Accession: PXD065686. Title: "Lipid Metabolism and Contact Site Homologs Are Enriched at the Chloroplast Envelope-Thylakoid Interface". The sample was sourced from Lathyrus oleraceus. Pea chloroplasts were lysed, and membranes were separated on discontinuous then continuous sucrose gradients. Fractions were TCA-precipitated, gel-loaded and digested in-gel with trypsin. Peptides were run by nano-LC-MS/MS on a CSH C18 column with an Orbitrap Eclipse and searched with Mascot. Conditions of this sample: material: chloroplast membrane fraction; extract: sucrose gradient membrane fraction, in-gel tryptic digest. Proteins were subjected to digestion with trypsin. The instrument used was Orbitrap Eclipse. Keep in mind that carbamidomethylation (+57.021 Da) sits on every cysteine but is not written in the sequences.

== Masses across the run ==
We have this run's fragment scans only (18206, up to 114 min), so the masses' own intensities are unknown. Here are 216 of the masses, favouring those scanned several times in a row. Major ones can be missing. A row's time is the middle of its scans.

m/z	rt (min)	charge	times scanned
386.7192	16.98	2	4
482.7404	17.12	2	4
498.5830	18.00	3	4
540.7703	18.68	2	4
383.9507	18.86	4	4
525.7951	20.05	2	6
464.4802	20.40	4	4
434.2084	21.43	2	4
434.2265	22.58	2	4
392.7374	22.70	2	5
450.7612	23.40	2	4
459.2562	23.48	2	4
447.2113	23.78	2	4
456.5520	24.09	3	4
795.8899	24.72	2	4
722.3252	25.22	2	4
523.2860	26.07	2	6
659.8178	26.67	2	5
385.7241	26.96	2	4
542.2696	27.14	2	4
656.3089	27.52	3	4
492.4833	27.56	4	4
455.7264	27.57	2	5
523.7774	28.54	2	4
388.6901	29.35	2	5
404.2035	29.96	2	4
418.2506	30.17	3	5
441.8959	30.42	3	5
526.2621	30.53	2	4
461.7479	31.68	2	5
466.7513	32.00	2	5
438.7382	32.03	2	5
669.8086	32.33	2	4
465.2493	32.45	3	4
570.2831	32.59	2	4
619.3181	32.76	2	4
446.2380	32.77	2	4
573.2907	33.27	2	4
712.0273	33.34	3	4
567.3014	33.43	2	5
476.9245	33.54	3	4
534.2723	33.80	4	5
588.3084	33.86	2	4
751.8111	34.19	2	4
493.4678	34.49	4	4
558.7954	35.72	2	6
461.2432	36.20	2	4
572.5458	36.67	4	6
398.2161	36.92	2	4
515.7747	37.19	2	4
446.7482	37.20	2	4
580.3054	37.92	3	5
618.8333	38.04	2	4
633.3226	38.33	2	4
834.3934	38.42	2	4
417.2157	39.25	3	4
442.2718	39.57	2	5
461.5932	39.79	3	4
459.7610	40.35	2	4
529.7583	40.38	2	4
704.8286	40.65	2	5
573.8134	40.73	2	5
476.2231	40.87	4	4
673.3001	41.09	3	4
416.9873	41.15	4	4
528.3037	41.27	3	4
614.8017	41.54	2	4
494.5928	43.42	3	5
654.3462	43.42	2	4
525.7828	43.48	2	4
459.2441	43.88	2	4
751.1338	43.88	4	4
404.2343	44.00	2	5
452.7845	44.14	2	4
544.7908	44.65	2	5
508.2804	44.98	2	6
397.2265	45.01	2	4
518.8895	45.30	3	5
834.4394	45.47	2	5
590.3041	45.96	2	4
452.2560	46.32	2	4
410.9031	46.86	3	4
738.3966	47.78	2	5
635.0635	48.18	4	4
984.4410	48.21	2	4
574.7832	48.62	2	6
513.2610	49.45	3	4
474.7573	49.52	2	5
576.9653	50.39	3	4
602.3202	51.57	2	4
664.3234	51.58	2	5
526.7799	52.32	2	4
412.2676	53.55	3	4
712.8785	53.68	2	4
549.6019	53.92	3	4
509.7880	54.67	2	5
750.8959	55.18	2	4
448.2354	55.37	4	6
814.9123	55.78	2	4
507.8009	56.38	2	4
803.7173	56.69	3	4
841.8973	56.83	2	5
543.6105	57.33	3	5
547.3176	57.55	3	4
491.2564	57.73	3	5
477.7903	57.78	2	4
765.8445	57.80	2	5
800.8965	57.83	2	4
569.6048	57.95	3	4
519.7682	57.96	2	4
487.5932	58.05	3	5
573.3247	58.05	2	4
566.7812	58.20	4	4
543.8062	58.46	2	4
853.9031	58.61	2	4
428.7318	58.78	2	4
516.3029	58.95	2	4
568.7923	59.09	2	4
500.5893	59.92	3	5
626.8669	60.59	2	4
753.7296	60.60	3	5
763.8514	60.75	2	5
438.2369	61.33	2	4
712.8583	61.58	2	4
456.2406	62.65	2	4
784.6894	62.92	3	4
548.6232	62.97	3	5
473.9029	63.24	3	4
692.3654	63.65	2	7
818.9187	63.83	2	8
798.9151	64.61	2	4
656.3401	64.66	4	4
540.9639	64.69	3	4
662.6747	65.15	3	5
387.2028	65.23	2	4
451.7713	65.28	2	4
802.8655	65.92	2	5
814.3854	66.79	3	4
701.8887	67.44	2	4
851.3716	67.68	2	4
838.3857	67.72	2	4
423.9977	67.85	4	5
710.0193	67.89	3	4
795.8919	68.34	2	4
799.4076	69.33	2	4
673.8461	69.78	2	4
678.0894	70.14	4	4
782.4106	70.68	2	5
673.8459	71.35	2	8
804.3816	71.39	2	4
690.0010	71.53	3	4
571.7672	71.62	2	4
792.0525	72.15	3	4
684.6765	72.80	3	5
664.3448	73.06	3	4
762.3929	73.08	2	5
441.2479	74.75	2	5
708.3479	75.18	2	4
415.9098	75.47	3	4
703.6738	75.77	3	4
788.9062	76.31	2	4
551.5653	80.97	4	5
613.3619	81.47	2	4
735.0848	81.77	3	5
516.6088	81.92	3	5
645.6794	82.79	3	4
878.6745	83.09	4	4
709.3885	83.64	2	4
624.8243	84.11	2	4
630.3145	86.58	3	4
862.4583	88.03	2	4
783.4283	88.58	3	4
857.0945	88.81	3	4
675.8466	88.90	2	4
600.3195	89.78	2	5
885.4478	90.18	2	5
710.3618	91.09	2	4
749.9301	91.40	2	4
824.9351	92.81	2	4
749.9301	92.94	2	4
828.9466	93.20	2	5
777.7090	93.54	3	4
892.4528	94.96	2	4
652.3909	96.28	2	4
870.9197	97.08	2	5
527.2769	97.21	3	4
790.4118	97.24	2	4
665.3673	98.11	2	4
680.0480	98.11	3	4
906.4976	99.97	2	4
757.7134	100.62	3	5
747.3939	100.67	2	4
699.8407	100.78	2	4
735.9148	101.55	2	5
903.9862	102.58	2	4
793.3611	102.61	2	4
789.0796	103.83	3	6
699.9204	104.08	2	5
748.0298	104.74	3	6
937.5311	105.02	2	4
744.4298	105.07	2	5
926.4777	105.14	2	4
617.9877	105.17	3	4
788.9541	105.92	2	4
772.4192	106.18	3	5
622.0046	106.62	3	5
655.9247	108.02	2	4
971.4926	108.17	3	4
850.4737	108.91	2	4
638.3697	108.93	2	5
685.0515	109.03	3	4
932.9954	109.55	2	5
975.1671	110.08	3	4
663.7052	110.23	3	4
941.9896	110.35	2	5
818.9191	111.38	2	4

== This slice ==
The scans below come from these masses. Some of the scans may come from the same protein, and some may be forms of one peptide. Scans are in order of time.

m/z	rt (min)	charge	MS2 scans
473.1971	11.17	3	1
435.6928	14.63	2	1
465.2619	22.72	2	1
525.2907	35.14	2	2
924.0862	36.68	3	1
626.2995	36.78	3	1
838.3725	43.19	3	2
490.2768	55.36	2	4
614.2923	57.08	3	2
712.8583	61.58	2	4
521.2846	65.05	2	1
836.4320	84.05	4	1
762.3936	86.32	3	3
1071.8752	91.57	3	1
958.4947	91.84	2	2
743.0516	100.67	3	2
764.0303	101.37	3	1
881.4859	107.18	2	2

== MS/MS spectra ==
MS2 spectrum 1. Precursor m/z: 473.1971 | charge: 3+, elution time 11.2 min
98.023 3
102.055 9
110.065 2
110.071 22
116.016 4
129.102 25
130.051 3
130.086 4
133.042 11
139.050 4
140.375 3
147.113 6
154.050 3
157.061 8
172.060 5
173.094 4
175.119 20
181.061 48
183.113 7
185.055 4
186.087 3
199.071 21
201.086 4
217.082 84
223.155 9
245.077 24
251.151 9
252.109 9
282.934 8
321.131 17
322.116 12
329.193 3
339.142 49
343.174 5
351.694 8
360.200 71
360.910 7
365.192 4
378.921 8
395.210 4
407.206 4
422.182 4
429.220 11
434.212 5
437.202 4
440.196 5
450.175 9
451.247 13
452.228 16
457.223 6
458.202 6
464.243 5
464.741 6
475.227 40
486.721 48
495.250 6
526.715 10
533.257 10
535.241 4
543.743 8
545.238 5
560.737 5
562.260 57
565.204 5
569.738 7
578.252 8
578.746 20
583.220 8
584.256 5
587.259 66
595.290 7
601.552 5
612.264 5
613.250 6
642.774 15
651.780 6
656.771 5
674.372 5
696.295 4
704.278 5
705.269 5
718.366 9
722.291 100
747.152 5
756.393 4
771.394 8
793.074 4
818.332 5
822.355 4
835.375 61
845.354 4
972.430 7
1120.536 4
Peptide call: DESNHICSN[+0.9840]GQR [near certain]
Source protein: Protein TOC75, chloroplastic (TOC75, Q43715)
What each peak is:
  722.291 y6
  217.082 a2
  360.200 y3
  587.259 y10++
  835.375 y7
  562.260 y5
  339.142 internal SNH
  486.721 y8++
  475.227 y4
  245.077 b2
  110.071 immonium H
  578.746 y10-NH3++
  175.119 y1
  321.131 internal SNH-H2O
  452.228 internal SNHI
  642.774 y11-H2O++
  133.042 immonium C(cam)
  251.151 internal HI
  252.109 internal NH
  102.055 immonium E
  223.155 internal HI-CO
  543.743 y9++
  578.252 y10-H2O++
  972.430 y8
  651.780 y11++
  458.202 y4-NH3
  704.278 y6-H2O
  343.174 y3-NH3
  565.204 b5-H2O
  705.269 y6-NH3
  545.238 y5-NH3
  696.295 b6
  365.192 internal NHI
  186.087 internal GQ

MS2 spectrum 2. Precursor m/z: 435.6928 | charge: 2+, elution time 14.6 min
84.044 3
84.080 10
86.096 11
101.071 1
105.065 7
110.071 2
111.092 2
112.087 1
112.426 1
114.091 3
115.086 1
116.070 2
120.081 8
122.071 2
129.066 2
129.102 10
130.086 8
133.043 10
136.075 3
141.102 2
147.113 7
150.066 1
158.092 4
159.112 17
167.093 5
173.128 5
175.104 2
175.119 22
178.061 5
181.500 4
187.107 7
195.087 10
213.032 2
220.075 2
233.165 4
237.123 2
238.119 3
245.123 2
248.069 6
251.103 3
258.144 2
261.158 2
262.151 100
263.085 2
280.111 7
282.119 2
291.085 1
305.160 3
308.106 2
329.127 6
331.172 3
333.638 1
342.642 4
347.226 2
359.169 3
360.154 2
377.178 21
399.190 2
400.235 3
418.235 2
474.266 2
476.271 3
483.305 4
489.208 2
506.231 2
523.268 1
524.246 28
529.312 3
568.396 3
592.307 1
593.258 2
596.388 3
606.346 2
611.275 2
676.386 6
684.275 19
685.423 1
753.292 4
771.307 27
Peptide call: VSCFN[+0.9840]SR [near certain]
Source protein: Protein TOC75, chloroplastic (TOC75, Q43715)
What each peak is:
  262.151 y2
  524.246 y4
  771.307 y6
  175.119 y1
  377.178 y3
  684.275 y5
  159.112 a2
  133.043 immonium C(cam)
  120.081 immonium F
  187.107 b2
  280.111 internal CF-CO
  248.069 internal SC
  329.127 b3-H2O
  342.642 y5++
  158.092 y1-NH3
  753.292 y6-H2O
  359.169 y3-H2O
  245.123 y2-NH3
  360.154 y3-NH3
  308.106 internal CF
  220.075 internal SC-CO
  506.231 y4-H2O
  112.087 immonium R-NH3
  333.638 y5-H2O++

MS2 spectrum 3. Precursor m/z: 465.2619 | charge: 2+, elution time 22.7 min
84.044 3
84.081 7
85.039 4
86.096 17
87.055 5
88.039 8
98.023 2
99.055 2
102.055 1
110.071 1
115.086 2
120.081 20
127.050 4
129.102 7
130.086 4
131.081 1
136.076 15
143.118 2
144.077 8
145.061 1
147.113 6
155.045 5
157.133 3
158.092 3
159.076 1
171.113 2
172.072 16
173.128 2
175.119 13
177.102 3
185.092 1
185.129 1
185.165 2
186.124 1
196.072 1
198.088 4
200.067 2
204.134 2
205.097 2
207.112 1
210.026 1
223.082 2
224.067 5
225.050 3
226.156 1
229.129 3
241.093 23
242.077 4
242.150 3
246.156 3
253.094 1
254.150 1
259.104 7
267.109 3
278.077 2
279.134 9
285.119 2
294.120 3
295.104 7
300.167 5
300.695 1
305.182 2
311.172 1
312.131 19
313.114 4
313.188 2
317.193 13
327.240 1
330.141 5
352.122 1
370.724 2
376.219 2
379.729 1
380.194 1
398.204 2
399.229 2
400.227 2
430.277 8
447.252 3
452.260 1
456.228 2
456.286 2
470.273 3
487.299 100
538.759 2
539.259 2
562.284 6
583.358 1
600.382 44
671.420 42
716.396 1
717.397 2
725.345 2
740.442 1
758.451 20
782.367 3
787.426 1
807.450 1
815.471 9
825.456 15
Peptide call: NGSAIGIAAR [near certain]
Source protein: Uncharacterized protein (KIW84_050406, A0A9D5AC14)
What each peak is:
  487.299 y5
  600.382 y6
  671.420 y7
  241.093 b3-H2O
  758.451 y8
  312.131 b4-H2O
  86.096 immonium L/I
  172.072 b2
  175.119 y1
  317.193 y3
  815.471 y9
  430.277 y4
  144.077 a2
  259.104 b3
  300.167 y3-NH3
  330.141 b4
  87.055 a1
  155.045 b2-NH3
  242.077 b3-NH3
  313.114 b4-NH3
  127.050 internal GS-H2O
  242.150 internal AIG
  229.129 y2-NH3
  246.156 y2
  157.133 internal AI-CO
  158.092 y1-NH3
  470.273 y5-NH3
  171.113 internal IG
  370.724 y8-H2O++
  143.118 internal IG-CO
  313.188 internal GIAA
  740.442 y8-H2O
  145.061 internal GS
  300.695 y6++
  379.729 y8++
  131.081 internal SA-CO
  159.076 internal SA
  583.358 y6-NH3
  185.129 internal AI

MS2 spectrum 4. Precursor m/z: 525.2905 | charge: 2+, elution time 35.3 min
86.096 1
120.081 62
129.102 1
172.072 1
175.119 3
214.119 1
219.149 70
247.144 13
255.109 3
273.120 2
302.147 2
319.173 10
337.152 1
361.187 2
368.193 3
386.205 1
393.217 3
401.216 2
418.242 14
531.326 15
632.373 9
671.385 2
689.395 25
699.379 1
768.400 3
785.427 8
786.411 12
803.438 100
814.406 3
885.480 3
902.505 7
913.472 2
Peptide call: FVNGTIVGSR [near certain]
Source protein: Protein TOC75, chloroplastic (TOC75, Q43715)
What each peak is:
  803.438 y8
  219.149 a2
  120.081 immonium F
  689.395 y7
  531.326 y5
  418.242 y4
  247.144 b2
  786.411 y8-NH3
  319.173 y3
  632.373 y6
  785.427 y8-H2O
  902.505 y9
  175.119 y1
  255.109 internal NGT-H2O
  885.480 y9-NH3
  393.217 y8-H2O++
  401.216 y4-NH3
  273.120 internal NGT
  361.187 b3
  671.385 y7-H2O
  302.147 y3-NH3
  86.096 immonium L/I
  214.119 internal VN
  172.072 internal NG
  386.205 internal NGTI

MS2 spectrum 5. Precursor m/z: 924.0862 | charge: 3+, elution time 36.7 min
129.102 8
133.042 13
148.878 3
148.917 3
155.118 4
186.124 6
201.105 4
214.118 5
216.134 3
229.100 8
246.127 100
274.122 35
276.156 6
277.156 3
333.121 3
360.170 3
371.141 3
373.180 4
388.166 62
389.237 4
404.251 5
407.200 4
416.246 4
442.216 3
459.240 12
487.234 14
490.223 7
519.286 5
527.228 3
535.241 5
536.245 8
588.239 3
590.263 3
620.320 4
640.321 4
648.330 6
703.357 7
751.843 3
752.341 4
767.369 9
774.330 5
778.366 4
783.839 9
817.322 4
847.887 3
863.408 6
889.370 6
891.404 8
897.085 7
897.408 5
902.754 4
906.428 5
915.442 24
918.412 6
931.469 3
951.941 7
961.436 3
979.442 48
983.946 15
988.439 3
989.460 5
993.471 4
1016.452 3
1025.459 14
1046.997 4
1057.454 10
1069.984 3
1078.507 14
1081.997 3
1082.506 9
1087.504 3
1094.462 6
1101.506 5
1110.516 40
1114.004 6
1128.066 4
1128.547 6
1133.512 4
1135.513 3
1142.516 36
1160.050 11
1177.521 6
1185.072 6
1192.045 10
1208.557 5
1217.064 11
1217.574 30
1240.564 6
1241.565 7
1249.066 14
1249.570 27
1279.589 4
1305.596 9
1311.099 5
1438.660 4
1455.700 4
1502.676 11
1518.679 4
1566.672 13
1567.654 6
Peptide call: CINVGLM[+15.9949]GQSKPVEM[+31.9898]DPDMSEKEK [toss-up]; alternatively CINVGLM[+15.9949]GQSKPVEMDPDM[+31.9898]SEKEK [long shot]; alternatively CINVGLMGQSKPVEM[+31.9898]DPDM[+15.9949]SEKEK [long shot]
The peaks do not settle the modification site.
Source protein: Protein TOC75, chloroplastic (TOC75, Q43715)
What each peak is, taking the likeliest candidate:
  246.127 a2
  388.166 b3
  1110.516 y20-CH4SO++
  1142.516 y20++
  274.122 b2
  1217.574 y22-CH4SO++ isotope
  1249.570 y22++ isotope
  983.946 y17++
  487.234 b4
  1025.459 y18-CH4SO++
  1249.066 y22++
  1566.672 y13
  133.042 a1
  459.240 a4
  1217.064 y22-CH4SO++
  1160.050 y21-CH4SO++
  1192.045 y21++
  1057.454 y18++
  1305.596 y23++
  783.839 y13++
  1082.506 y19-CH4SO++ isotope
  891.404 y15++
  129.102 y1-H2O
  1240.564 y22-NH3++
  918.412 precursor-NH3+++
  276.156 y2
  186.124 internal NV-CO
  1114.004 y19++
  214.118 internal NV
  404.251 y3
  989.460 b9
  620.320 y5
  902.754 precursor-CH4SO+++
  1133.512 y20-H2O++
  640.321 b6-NH3
  333.121 internal M[+15.9949]GQ
  1081.997 y19-CH4SO++
  216.134 internal SK
  527.228 b5-NH3
  360.170 a3
  371.141 b3-NH3
  847.887 y14++

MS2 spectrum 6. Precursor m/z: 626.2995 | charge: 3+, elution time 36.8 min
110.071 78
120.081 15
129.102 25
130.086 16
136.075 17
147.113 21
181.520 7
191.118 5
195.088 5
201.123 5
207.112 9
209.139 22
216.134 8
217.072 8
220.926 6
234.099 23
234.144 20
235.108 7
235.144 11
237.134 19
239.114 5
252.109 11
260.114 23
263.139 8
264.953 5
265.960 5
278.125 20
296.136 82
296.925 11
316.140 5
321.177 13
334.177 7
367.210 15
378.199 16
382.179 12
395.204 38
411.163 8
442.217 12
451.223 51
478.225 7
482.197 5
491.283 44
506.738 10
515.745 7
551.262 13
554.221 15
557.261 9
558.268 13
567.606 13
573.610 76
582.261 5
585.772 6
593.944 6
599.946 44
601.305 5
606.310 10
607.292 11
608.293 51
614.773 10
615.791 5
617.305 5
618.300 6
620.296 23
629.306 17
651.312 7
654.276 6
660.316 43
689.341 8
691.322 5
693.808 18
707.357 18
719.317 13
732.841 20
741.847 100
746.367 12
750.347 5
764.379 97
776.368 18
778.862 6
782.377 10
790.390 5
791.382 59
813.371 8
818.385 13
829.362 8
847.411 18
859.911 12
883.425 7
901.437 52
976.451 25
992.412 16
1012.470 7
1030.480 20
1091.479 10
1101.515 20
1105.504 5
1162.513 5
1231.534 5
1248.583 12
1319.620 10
Peptide call: GTHVYAFAEHGTDLGSSK [near certain]
Source protein: Protein TOC75, chloroplastic (TOC75, Q43715)
What each peak is:
  741.847 y14++
  764.379 y8
  296.136 b3
  110.071 immonium H
  573.610 y16+++
  791.382 y15++
  901.437 y9
  451.223 y9++
  491.283 y5
  660.316 y13++
  395.204 b4
  976.451 b9
  129.102 y1-H2O
  620.296 precursor-H2O+++
  209.139 internal HV-CO
  147.113 y1
  1101.515 y11
  1030.480 y10
  732.841 y14-H2O++
  234.144 y2
  278.125 b3-H2O
  237.134 internal HV
  707.357 y7
  776.368 b7
  693.808 b13++
  847.411 b8
  136.075 immonium Y
  629.306 b6
  130.086 y1-NH3
  378.199 y4
  367.210 a4
  120.081 immonium F
  558.268 b5
  551.262 y11++
  321.177 y3
  1248.583 y12
  382.179 internal YAF
  746.367 y8-H2O
  859.911 y16++
  442.217 y9-H2O++
  607.292 y17+++
  235.144 internal VY-CO
  606.310 y6
  782.377 y15-H2O++
  1319.620 y13
  506.738 y10-H2O++
  207.112 internal YA-CO
  557.261 b10++
  216.134 y2-H2O
  263.139 internal VY
  689.341 y7-H2O
  411.163 internal HGTD
  813.371 b16-H2O++
  651.312 y13-H2O++
  235.108 internal YA
  883.425 y9-H2O
  1012.470 y10-H2O
  334.177 internal VYA
  515.745 y10++
  778.862 b15++
  585.772 b11++
  750.347 b14++
  615.791 y12-H2O++
  195.088 internal HG
  239.114 internal TH

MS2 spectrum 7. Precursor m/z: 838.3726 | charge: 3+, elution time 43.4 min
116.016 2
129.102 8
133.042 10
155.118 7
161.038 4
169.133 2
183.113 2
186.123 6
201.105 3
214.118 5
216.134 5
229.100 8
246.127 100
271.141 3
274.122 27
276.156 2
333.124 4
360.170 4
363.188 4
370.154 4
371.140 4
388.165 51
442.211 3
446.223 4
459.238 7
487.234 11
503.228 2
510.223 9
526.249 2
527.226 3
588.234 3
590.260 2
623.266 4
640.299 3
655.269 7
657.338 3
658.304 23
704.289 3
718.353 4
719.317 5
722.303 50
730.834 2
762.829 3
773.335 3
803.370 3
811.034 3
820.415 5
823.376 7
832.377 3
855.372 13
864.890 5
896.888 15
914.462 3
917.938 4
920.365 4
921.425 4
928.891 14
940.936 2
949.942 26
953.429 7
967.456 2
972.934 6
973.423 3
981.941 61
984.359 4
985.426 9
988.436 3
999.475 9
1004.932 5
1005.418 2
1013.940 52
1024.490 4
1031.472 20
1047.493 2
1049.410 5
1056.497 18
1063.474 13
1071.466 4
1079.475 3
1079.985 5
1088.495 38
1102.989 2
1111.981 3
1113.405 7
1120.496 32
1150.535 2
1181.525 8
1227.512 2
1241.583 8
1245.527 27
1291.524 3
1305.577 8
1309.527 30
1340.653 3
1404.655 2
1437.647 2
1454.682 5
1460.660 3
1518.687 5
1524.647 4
Peptide call: CINVGLM[+15.9949]GQSKPVEM[+31.9898]DPDMSEK [toss-up]; alternatively CINVGLM[+15.9949]GQSKPVEMDPDM[+31.9898]SEK [long shot]
The peaks do not settle the modification site.
Source protein: Protein TOC75, chloroplastic (TOC75, Q43715)
What each peak is, taking the likeliest candidate:
  246.127 a2
  981.941 y18-CH4SO++
  1013.940 y18++
  388.165 b3
  1088.495 y20-CH4SO++
  1120.496 y20++
  1309.527 y11
  274.122 b2
  1031.472 y19-CH4SO++
  896.888 y16-CH4SO++
  928.891 y16++
  855.372 y15++
  1063.474 y19++
  487.234 b4
  133.042 a1
  985.426 y17++
  129.102 y1-H2O
  953.429 y17-CH4SO++
  1113.405 y9
  655.269 y11++
  459.238 a4
  186.123 internal NV-CO
  1004.932 y18-H2O++
  214.118 internal NV
  216.134 internal SK
  719.317 y12++
  920.365 y16-NH3++
  1524.647 y13
  370.154 b3-H2O
  371.140 b3-NH3
  363.188 y3
  984.359 y8
  333.124 internal M[+15.9949]GQ
  360.170 a3
  762.829 y13++
  657.338 b6
  527.226 b5-NH3
  832.377 precursor-H2O+++
  1111.981 y20-NH3++
  271.141 internal NVG
  1291.524 y11-H2O
  526.249 b5-H2O
  276.156 y2
  1005.418 y18-NH3++

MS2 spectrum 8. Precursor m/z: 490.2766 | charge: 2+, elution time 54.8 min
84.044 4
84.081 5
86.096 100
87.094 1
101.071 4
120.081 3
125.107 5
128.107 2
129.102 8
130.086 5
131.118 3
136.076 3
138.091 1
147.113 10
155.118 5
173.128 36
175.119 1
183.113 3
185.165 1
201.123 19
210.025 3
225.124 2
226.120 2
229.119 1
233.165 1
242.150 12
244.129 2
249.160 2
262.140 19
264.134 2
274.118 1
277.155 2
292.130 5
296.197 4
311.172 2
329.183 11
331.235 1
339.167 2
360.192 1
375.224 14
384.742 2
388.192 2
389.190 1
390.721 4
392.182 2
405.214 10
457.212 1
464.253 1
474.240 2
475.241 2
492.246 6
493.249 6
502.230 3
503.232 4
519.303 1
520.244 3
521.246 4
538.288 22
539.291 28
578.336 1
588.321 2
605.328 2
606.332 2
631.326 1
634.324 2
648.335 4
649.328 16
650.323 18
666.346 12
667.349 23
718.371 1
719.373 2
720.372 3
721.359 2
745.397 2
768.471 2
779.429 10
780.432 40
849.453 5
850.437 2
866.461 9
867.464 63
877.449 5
Peptide call: LSIQYLDK [near certain]
Source protein: Protein TOC75, chloroplastic (TOC75, Q43715)
What each peak is:
  86.096 immonium L/I
  173.128 a2
  538.288 y4
  201.123 b2
  262.140 y2
  375.224 y3
  666.346 y5
  242.150 internal IQ
  329.183 internal SIQ
  779.429 y6
  147.113 y1
  405.214 internal IQY
  866.461 y7
  129.102 y1-H2O
  492.246 internal SIQY
  130.086 y1-NH3
  84.081 immonium K-NH3
  292.130 internal QY
  648.335 y5-H2O
  84.044 immonium Q-NH3
  296.197 b3-H2O
  101.071 immonium Q
  183.113 b2-H2O
  136.076 immonium Y
  520.244 internal QYLD
  264.134 internal QY-CO
  244.129 y2-H2O
  249.160 internal YL-CO
  392.182 internal YLD
  311.172 internal SIQ-H2O
  277.155 internal YL
  605.328 b5
  229.119 internal LD

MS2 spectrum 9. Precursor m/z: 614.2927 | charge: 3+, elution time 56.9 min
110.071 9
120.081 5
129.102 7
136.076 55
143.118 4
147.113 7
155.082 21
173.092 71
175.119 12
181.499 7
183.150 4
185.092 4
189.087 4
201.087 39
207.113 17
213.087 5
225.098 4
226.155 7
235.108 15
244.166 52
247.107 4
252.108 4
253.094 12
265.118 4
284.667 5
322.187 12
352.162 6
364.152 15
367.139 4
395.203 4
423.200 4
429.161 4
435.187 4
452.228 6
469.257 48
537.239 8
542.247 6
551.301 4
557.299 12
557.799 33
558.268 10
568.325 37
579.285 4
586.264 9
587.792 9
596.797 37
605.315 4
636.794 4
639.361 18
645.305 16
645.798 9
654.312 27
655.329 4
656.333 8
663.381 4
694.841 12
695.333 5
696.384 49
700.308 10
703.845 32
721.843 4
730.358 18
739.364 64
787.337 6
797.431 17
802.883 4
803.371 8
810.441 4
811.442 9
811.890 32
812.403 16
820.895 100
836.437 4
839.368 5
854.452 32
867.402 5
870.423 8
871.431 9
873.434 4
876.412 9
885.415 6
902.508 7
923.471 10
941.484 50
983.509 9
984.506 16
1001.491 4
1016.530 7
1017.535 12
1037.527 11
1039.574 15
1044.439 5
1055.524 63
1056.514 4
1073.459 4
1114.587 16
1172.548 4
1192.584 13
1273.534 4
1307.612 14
Peptide call: AEYAVDHNSGTGAVFFR [near certain]
Source protein: Protein TOC75, chloroplastic (TOC75, Q43715)
What each peak is:
  820.895 y15++
  173.092 a2
  739.364 y14++
  1055.524 y10
  136.076 immonium Y
  941.484 y9
  696.384 y6
  469.257 y3
  201.087 b2
  596.797 y11++
  568.325 y4
  703.845 y13++
  854.452 y8
  811.890 y15-H2O++
  654.312 y12++
  639.361 y5
  730.358 y14-H2O++
  207.113 internal YA-CO
  797.431 y7
  645.305 y12-H2O++
  235.108 internal YA
  364.152 b3
  1307.612 y12
  1192.584 y11
  694.841 y13-H2O++
  175.119 y1
  253.094 internal DH
  322.187 y2
  1037.527 y10-H2O
  923.471 y9-H2O
  110.071 immonium H
  645.798 y12-NH3++
  876.412 y16-H2O++
  587.792 y11-H2O++
  352.162 internal VDH
  452.228 y3-NH3
  885.415 y16++
  1044.439 b10
  284.667 y4++
  120.081 immonium F
  695.333 y13-NH3++
  252.108 internal HN
  225.098 internal DH-CO
  551.301 y4-NH3
  367.139 internal DHN
  423.200 internal AVDH
  836.437 y8-H2O
  435.187 b4

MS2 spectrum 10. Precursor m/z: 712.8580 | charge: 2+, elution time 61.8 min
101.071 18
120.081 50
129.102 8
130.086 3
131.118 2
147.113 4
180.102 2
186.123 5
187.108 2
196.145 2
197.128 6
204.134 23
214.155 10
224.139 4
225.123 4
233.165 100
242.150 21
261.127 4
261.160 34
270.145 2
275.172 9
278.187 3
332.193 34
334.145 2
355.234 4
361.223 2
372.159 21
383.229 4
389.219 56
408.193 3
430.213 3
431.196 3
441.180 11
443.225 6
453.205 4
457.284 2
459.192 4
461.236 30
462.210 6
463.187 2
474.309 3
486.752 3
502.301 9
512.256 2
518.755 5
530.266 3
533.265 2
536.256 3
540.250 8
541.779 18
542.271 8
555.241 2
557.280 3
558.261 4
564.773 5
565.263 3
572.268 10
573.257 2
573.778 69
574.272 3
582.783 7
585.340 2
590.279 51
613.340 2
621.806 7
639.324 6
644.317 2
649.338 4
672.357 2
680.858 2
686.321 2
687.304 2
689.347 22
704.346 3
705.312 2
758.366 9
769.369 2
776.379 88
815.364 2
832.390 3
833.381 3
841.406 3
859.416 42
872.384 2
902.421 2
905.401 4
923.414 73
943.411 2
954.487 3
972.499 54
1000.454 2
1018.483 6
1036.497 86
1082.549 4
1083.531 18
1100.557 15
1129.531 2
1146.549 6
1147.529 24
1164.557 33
Peptide call: FLQLM[+15.9949]SVEEGAGK [near certain]
Source protein: Protein TOC75, chloroplastic (TOC75, Q43715)
What each peak is:
  233.165 a2
  776.379 y8
  1036.497 y10
  923.414 y9
  573.778 y11-H2O++
  389.219 b3
  972.499 y10-CH4SO
  590.279 y6
  120.081 immonium F
  859.416 y9-CH4SO
  261.160 b2
  332.193 y4
  1164.557 y11
  461.236 y5
  1147.529 y11-NH3
  204.134 y2
  689.347 y7
  242.150 internal LQ
  101.071 immonium Q
  1100.557 y11-CH4SO
  572.268 y6-H2O
  214.155 internal LQ-CO
  502.301 b4
  275.172 y3
  758.366 y8-H2O
  129.102 y1-H2O
  582.783 y11++
  462.210 y9++
  639.324 y12++
  1018.483 y10-H2O
  443.225 y5-H2O
  1146.549 y11-H2O
  518.755 y10++
  186.123 y2-H2O
  905.401 y9-H2O
  147.113 y1
  453.205 y9-H2O++
  261.127 internal LM[+15.9949]
  355.234 internal LQL
  649.338 b5
  430.213 y9-CH4SO++
  574.272 y11-NH3++
  474.309 a4
  704.346 precursor-NH3++
  130.086 y1-NH3
  486.752 y10-CH4SO++
  187.108 y2-NH3
  361.223 a3
  334.145 internal M[+15.9949]SV
  573.257 y6-NH3
  463.187 internal M[+15.9949]SVE
  680.858 precursor-CH4SO++
  585.340 b5-CH4SO

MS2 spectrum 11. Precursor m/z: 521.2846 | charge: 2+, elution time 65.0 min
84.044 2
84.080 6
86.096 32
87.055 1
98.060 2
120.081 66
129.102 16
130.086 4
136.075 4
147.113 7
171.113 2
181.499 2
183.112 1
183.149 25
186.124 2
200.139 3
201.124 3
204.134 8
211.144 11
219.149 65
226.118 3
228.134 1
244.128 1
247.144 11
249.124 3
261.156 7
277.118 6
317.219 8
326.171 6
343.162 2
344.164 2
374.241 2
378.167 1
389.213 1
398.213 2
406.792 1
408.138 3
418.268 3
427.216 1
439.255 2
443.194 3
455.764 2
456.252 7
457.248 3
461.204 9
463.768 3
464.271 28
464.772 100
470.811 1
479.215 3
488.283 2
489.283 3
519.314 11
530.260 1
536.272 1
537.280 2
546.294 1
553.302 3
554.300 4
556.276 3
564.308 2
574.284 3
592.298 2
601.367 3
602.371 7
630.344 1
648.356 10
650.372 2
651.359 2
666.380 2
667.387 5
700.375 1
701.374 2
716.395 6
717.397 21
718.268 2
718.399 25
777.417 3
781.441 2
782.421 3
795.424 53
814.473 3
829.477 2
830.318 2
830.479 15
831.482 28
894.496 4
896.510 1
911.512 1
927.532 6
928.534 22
Peptide call: FVFETTIGK [near certain]
Source protein: Uncharacterized protein (KIW84_050406, A0A9D5AC14)
What each peak is:
  120.081 immonium F
  219.149 a2
  795.424 y7
  86.096 immonium L/I
  129.102 y1-H2O
  519.314 y5
  247.144 b2
  648.356 y6
  204.134 y2
  317.219 y3
  147.113 y1
  84.080 immonium K-NH3
  894.496 y8
  130.086 y1-NH3
  479.215 internal FETT
  201.124 y4-NH3++
  418.268 y4
  777.417 y7-H2O
  84.044 immonium E-H2O
  398.213 y7++
  186.124 y2-H2O
  630.344 y6-H2O
  378.167 internal FET
  389.213 y7-H2O++
Likely interfering peptide: IPLDLNINK (2+, m/z 520.31): b2 211.144, y2 261.156, y3 374.241, b4 439.255, y4 488.283, y5 601.367, b6 666.380, y6 716.395, y7 829.477

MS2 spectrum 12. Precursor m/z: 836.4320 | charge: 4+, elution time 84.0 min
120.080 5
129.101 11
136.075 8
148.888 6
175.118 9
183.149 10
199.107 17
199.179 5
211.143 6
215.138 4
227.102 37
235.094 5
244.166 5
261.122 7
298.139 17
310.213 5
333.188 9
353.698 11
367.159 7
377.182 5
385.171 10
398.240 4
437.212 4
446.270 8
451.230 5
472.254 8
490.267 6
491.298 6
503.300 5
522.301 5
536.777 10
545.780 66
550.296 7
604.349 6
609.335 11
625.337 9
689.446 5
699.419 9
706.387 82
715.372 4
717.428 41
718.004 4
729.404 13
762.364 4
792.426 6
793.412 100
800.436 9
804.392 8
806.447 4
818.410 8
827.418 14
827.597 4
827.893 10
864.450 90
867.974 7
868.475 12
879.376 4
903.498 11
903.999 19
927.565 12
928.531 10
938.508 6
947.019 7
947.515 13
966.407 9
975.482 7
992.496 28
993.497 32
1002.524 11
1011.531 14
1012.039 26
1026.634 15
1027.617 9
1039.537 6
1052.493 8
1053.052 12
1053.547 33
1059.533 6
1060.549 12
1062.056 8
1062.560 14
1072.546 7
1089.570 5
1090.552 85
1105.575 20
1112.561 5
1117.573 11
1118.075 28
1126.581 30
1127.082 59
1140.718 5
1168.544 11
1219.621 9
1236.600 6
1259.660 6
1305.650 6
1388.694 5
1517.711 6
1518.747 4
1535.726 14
Peptide call: KVGAFTIPLVLSNQHEASETEPEASPYIGTR isolated at M+1 [near certain]
Source protein: Uncharacterized protein (KIW84_050406, A0A9D5AC14)
What each peak is:
  793.412 y7
  864.450 y8
  1090.552 y10
  706.387 y6
  545.780 y10++
  1127.082 b21++ isotope
  717.428 b7
  227.102 internal EP
  1053.547 b20-NH3++
  993.497 y9
  1126.581 b21++
  1118.075 b21-NH3++
  1012.039 b19++ isotope
  903.999 b17++ isotope
  199.107 internal EP-CO
  298.139 internal PEA
  1026.634 b10
  1062.560 b20++ isotope
  1011.531 b19++
  947.515 b18++ isotope
  1053.052 b20-H2O++
  927.565 b9
  868.475 b16++ isotope
  353.698 y6++
  903.498 b17++
  1002.524 b19-H2O++
  1117.573 b21-H2O++
  609.335 y5
  536.777 y10-H2O++
  385.171 internal PEAS
  175.118 y1
  333.188 y3
  699.419 b7-H2O
  136.075 immonium Y
  446.270 y4
  1062.056 b20++
  947.019 b18++
  867.974 b16++
  975.482 y9-H2O
  261.122 internal PY
  1072.546 y10-H2O
  938.508 b18-NH3++
  211.143 b2-NH3
  604.349 b6
  120.080 immonium F
  377.182 internal GAFT
  503.300 b5
  310.213 internal PLV
  215.138 internal TI

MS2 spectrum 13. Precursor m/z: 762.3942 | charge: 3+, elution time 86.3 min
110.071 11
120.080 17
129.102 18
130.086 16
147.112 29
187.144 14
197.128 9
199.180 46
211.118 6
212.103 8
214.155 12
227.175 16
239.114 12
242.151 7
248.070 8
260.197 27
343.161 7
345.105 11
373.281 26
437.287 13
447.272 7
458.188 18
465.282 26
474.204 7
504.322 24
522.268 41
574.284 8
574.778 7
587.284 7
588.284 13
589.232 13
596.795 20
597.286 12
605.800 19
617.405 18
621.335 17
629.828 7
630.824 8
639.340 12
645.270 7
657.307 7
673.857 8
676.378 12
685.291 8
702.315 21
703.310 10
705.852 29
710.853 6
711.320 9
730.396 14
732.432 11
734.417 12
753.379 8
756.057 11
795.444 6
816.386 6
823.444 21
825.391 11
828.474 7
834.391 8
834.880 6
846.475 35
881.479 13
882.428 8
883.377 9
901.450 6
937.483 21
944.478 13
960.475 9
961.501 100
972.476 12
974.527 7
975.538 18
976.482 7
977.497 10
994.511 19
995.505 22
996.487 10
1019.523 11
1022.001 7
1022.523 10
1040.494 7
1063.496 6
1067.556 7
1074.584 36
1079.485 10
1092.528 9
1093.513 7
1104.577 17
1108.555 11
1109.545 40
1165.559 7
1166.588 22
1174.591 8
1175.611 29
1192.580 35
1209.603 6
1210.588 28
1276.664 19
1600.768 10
Peptide call: unidentified
Some peaks fit a peptide that may have been co-isolated: IITHPNFNGNTLDNDIMLIK (3+, m/z 761.73): y1 147.112, b2 227.175, y2 260.197, y3 373.281, b4 465.282, y4 504.322, y5 617.405, b6 676.378, y6 732.432, b7 823.444, y7 846.475, b8 937.483, y8 961.501, b9 994.511, y9 1074.584, b10 1108.555, b11 1209.603

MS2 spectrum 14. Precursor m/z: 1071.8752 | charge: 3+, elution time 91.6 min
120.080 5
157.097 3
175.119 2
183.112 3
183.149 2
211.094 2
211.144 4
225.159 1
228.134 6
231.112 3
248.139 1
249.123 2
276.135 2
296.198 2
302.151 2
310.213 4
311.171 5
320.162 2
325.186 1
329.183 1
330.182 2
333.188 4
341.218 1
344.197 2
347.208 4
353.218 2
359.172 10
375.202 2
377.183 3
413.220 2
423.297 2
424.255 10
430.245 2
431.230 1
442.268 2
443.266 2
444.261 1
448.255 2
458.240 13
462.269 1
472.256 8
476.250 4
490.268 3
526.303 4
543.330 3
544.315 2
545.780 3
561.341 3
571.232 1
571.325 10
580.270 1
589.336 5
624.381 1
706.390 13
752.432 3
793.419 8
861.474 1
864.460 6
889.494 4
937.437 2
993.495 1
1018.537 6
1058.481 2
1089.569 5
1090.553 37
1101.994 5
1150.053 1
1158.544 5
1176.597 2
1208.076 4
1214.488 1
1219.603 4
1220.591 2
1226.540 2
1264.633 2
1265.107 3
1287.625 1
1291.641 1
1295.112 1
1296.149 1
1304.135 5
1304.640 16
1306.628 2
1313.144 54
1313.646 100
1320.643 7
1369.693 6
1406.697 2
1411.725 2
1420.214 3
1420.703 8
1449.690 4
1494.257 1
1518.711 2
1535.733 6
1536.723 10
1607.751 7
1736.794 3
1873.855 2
Peptide call: VGAFTIPLVLSNQHEASETEPEASPYIGTR [near certain]
Source protein: Uncharacterized protein (KIW84_050406, A0A9D5AC14)
What each peak is:
  1313.646 y24++ isotope
  1313.144 y24++
  1090.553 y10
  1304.640 y24-NH3++
  458.240 b5-H2O
  706.390 y6
  571.325 b6-H2O
  1536.723 y14
  793.419 y7
  1320.643 y12
  1607.751 y15
  864.460 y8
  1369.693 y25++
  228.134 b3
  1158.544 y21++
  120.080 immonium F
  589.336 b6
  1101.994 y20++
  1304.135 y24-H2O++
  1208.076 y22++
  310.213 internal PLV
  347.208 a4
  1219.603 y11
  476.250 b5
  333.188 y3
  1449.690 y13
  211.144 internal IP
  561.341 a6
  157.097 b2
  1420.214 y26++
  1736.794 y16
  231.112 internal FT-H2O
  545.780 y10++
  377.183 internal GAFT
  937.437 y17++
  183.149 internal IP-CO
  276.135 internal GAF
  423.297 internal IPLV
  375.202 b4
  448.255 a5
  302.151 internal AFT-H2O
  1518.711 y14-H2O
  1058.481 y19++
  1873.855 y17
  1264.633 y23++
  249.123 internal FT
  320.162 internal AFT
  175.119 y1
  431.230 internal PYIG
  993.495 y9

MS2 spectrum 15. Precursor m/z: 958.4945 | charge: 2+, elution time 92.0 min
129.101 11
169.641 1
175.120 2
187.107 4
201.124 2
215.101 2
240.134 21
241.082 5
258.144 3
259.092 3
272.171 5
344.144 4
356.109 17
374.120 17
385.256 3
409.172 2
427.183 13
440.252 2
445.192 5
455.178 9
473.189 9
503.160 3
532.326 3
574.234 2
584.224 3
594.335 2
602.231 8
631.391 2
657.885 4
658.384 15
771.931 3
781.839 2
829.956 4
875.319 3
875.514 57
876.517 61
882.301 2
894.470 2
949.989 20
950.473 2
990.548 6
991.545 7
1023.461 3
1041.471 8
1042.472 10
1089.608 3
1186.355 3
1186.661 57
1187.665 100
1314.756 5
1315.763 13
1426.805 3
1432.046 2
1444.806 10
Peptide call: EEDVEKPVDPFVFLPR [near certain]
Source protein: MPBQ/MBSQ family SAM-binding methyltransferase profile domain-containing protein (KIW84_061622, A0A9D4W4Q2)
What each peak is:
  876.517 y7 isotope
  1186.661 y10
  875.514 y7
  240.134 internal EK-H2O
  949.989 precursor-NH3++
  374.120 b3
  356.109 b3-H2O
  473.189 b4
  455.178 b4-H2O
  602.231 b5
  1041.471 b9
  991.545 y8 isotope
  990.548 y8
  1314.756 y11
  272.171 y2
  241.082 b2-H2O
  445.192 a4
  187.107 internal DV-CO
  657.885 y11++
  344.144 internal EDV
  532.326 y4
  258.144 internal EK
  771.931 y13++
  385.256 y3
  1089.608 y9
  259.092 b2
  584.224 b5-H2O
  1023.461 b9-H2O
  440.252 internal KPVD
  631.391 y5
  175.120 y1
  574.234 a5
  215.101 internal DV

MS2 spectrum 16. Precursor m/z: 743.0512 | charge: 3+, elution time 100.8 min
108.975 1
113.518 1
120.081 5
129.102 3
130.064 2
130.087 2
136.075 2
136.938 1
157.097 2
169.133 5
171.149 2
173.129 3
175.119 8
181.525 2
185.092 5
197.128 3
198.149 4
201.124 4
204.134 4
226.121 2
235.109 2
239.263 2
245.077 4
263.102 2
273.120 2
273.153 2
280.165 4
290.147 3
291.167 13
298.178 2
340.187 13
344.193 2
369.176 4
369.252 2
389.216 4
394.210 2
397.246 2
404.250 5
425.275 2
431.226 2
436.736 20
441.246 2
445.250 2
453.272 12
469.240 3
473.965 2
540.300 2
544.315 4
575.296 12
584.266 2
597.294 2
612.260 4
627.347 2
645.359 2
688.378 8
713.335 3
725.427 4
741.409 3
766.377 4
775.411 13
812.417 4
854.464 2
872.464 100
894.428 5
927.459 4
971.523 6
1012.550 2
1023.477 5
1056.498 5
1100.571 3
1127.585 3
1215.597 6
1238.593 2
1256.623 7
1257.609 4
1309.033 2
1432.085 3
Peptide call: LSPVFTGGPGVDEVPSIWVDR [near certain]
Source protein: Protein TOC75, chloroplastic (TOC75, Q43715)
What each peak is:
  872.464 y7
  436.736 y7++
  775.411 y6
  575.296 y4
  175.119 y1
  688.378 y5
  1256.623 b13
  971.523 y8
  1215.597 y10
  169.133 internal PV-CO
  185.092 internal SP
  120.081 immonium F
  245.077 internal DE
  544.315 b5
  389.216 y3
  280.165 b3-H2O
  201.124 b2
  369.176 internal PGVD
  1100.571 y9
  173.129 a2
  129.102 internal GV-CO
  1127.585 b12
  290.147 y2
  197.128 internal PV
  597.294 internal PGVDEV
  298.178 b3
  157.097 internal GV
  369.252 a4
  854.464 y7-H2O
  645.359 b6
  1238.593 b13-H2O
  1012.550 b11
  627.347 b6-H2O
  397.246 b4
  273.120 y2-NH3

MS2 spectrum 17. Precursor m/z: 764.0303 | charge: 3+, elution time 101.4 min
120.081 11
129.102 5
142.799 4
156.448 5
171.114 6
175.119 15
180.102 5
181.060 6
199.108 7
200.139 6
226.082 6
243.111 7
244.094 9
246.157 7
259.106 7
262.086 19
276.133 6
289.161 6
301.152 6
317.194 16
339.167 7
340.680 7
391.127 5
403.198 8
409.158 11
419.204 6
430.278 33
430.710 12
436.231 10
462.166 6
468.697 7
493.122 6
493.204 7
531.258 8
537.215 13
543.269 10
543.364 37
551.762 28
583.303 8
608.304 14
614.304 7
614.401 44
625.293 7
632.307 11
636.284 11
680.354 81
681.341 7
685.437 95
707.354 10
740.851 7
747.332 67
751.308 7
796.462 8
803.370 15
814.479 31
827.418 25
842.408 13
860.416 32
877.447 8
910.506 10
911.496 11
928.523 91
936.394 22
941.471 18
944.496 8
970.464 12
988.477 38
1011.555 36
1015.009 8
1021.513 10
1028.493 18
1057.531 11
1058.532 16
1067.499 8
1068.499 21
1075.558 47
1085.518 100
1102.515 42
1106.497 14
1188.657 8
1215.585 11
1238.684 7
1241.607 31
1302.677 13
Peptide call: NM[+15.9949]FQVDQGLGVGSNFPFFNR [near certain]
Source protein: Protein TOC75, chloroplastic (TOC75, Q43715)
What each peak is:
  1085.518 y9
  680.354 y5
  1241.607 y11
  827.418 y6
  936.394 b8
  1068.499 y9-NH3
  262.086 b2
  1028.493 y8
  941.471 y7
  175.119 y1
  1106.497 b10
  537.215 b4
  636.284 b5
  120.081 immonium F
  409.158 b3
  543.269 y9++
  436.231 y3
  877.447 y16++
  1067.499 y9-H2O
  1015.009 y18++
  583.303 y4
  751.308 b6
  340.680 y5++
  259.106 internal GSN
  289.161 y2
  301.152 internal GVGS
  419.204 y3-NH3

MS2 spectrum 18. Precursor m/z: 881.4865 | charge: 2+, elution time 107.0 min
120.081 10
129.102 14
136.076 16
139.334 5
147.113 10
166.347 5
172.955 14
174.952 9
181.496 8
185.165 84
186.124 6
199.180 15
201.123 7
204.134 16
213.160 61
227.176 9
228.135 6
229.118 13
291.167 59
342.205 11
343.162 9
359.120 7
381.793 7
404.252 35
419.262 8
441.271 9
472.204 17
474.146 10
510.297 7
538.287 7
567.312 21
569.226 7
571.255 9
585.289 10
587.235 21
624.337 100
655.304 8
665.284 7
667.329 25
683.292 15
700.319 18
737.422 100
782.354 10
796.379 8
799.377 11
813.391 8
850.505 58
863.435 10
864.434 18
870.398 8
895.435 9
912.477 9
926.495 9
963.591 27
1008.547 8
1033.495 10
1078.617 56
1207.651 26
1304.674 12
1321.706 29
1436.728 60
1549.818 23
Peptide call: VLLDNEDLILGYISGK [near certain]
Source protein: Translation initiation factor IF-1, chloroplastic (KIW84_030142, A0A9D4XNT4)
What each peak is:
  737.422 y7
  624.337 y6
  185.165 a2
  213.160 b2
  1436.728 y13
  291.167 y3
  850.505 y8
  1078.617 y10
  404.252 y4
  1321.706 y12
  963.591 y9
  1207.651 y11
  667.329 b6-NH3
  1549.818 y14
  567.312 y5
  472.204 internal LDNE
  136.076 immonium Y
  204.134 y2
  199.180 internal LL-CO
  129.102 y1-H2O
  229.118 internal LD
  1304.674 y12-NH3
  342.205 internal LLD
  799.377 b7
  474.146 internal DNED
  782.354 b7-NH3
  147.113 y1
  895.435 b8-NH3
  441.271 b4
  343.162 internal LDN
  227.176 internal LL
  912.477 b8
  538.287 b5-NH3
  201.123 internal IS
  359.120 internal DNE
  186.124 y2-H2O

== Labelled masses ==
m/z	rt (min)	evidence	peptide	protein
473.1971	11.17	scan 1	DESNHICSN[+0.9840]GQR	TOC75
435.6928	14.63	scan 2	VSCFN[+0.9840]SR	TOC75
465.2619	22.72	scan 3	NGSAIGIAAR	Uncharacterized protein (A0A9D5AC14)
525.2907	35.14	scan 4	FVNGTIVGSR	TOC75
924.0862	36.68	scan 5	CINVGLM[+15.9949]GQSKPVEM[+31.9898]DPDMSEKEK (site uncertain)	TOC75
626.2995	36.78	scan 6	GTHVYAFAEHGTDLGSSK	TOC75
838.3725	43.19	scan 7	CINVGLM[+15.9949]GQSKPVEM[+31.9898]DPDMSEK (site uncertain)	TOC75
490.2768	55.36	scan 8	LSIQYLDK	TOC75
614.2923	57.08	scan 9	AEYAVDHNSGTGAVFFR	TOC75
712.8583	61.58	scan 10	FLQLM[+15.9949]SVEEGAGK	TOC75
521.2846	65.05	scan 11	FVFETTIGK	Uncharacterized protein (A0A9D5AC14)
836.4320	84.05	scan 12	KVGAFTIPLVLSNQHEASETEPEASPYIGTR isolated at M+1	Uncharacterized protein (A0A9D5AC14)
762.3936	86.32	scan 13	unassigned	-
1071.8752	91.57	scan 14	VGAFTIPLVLSNQHEASETEPEASPYIGTR	Uncharacterized protein (A0A9D5AC14)
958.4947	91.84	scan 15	EEDVEKPVDPFVFLPR	MPBQ/MBSQ family SAM-binding methyltransferase profile domain-containing protein (A0A9D4W4Q2)
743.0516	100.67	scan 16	LSPVFTGGPGVDEVPSIWVDR	TOC75
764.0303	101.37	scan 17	NM[+15.9949]FQVDQGLGVGSNFPFFNR	TOC75
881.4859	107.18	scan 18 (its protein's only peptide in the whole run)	VLLDNEDLILGYISGK	Translation initiation factor IF-1, chloroplastic (A0A9D4XNT4) (rests on one peptide)

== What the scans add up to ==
- Scans 1, 2, 4, 5, 6, 7, 8, 9, 10, 16 and 17: 11 peptides of Protein TOC75, chloroplastic (TOC75, Q43715). These scans cover residues 247-270, 360-367, 525-531, 533-553, 583-594, 632-661, 669-681, 741-758 and 788-804 of its 809 residues.
- Scans 3, 11, 12 and 14: 4 peptides of Uncharacterized protein (KIW84_050406, A0A9D5AC14). These scans cover residues 112-120, 204-213 and 274-304 of its 409 residues.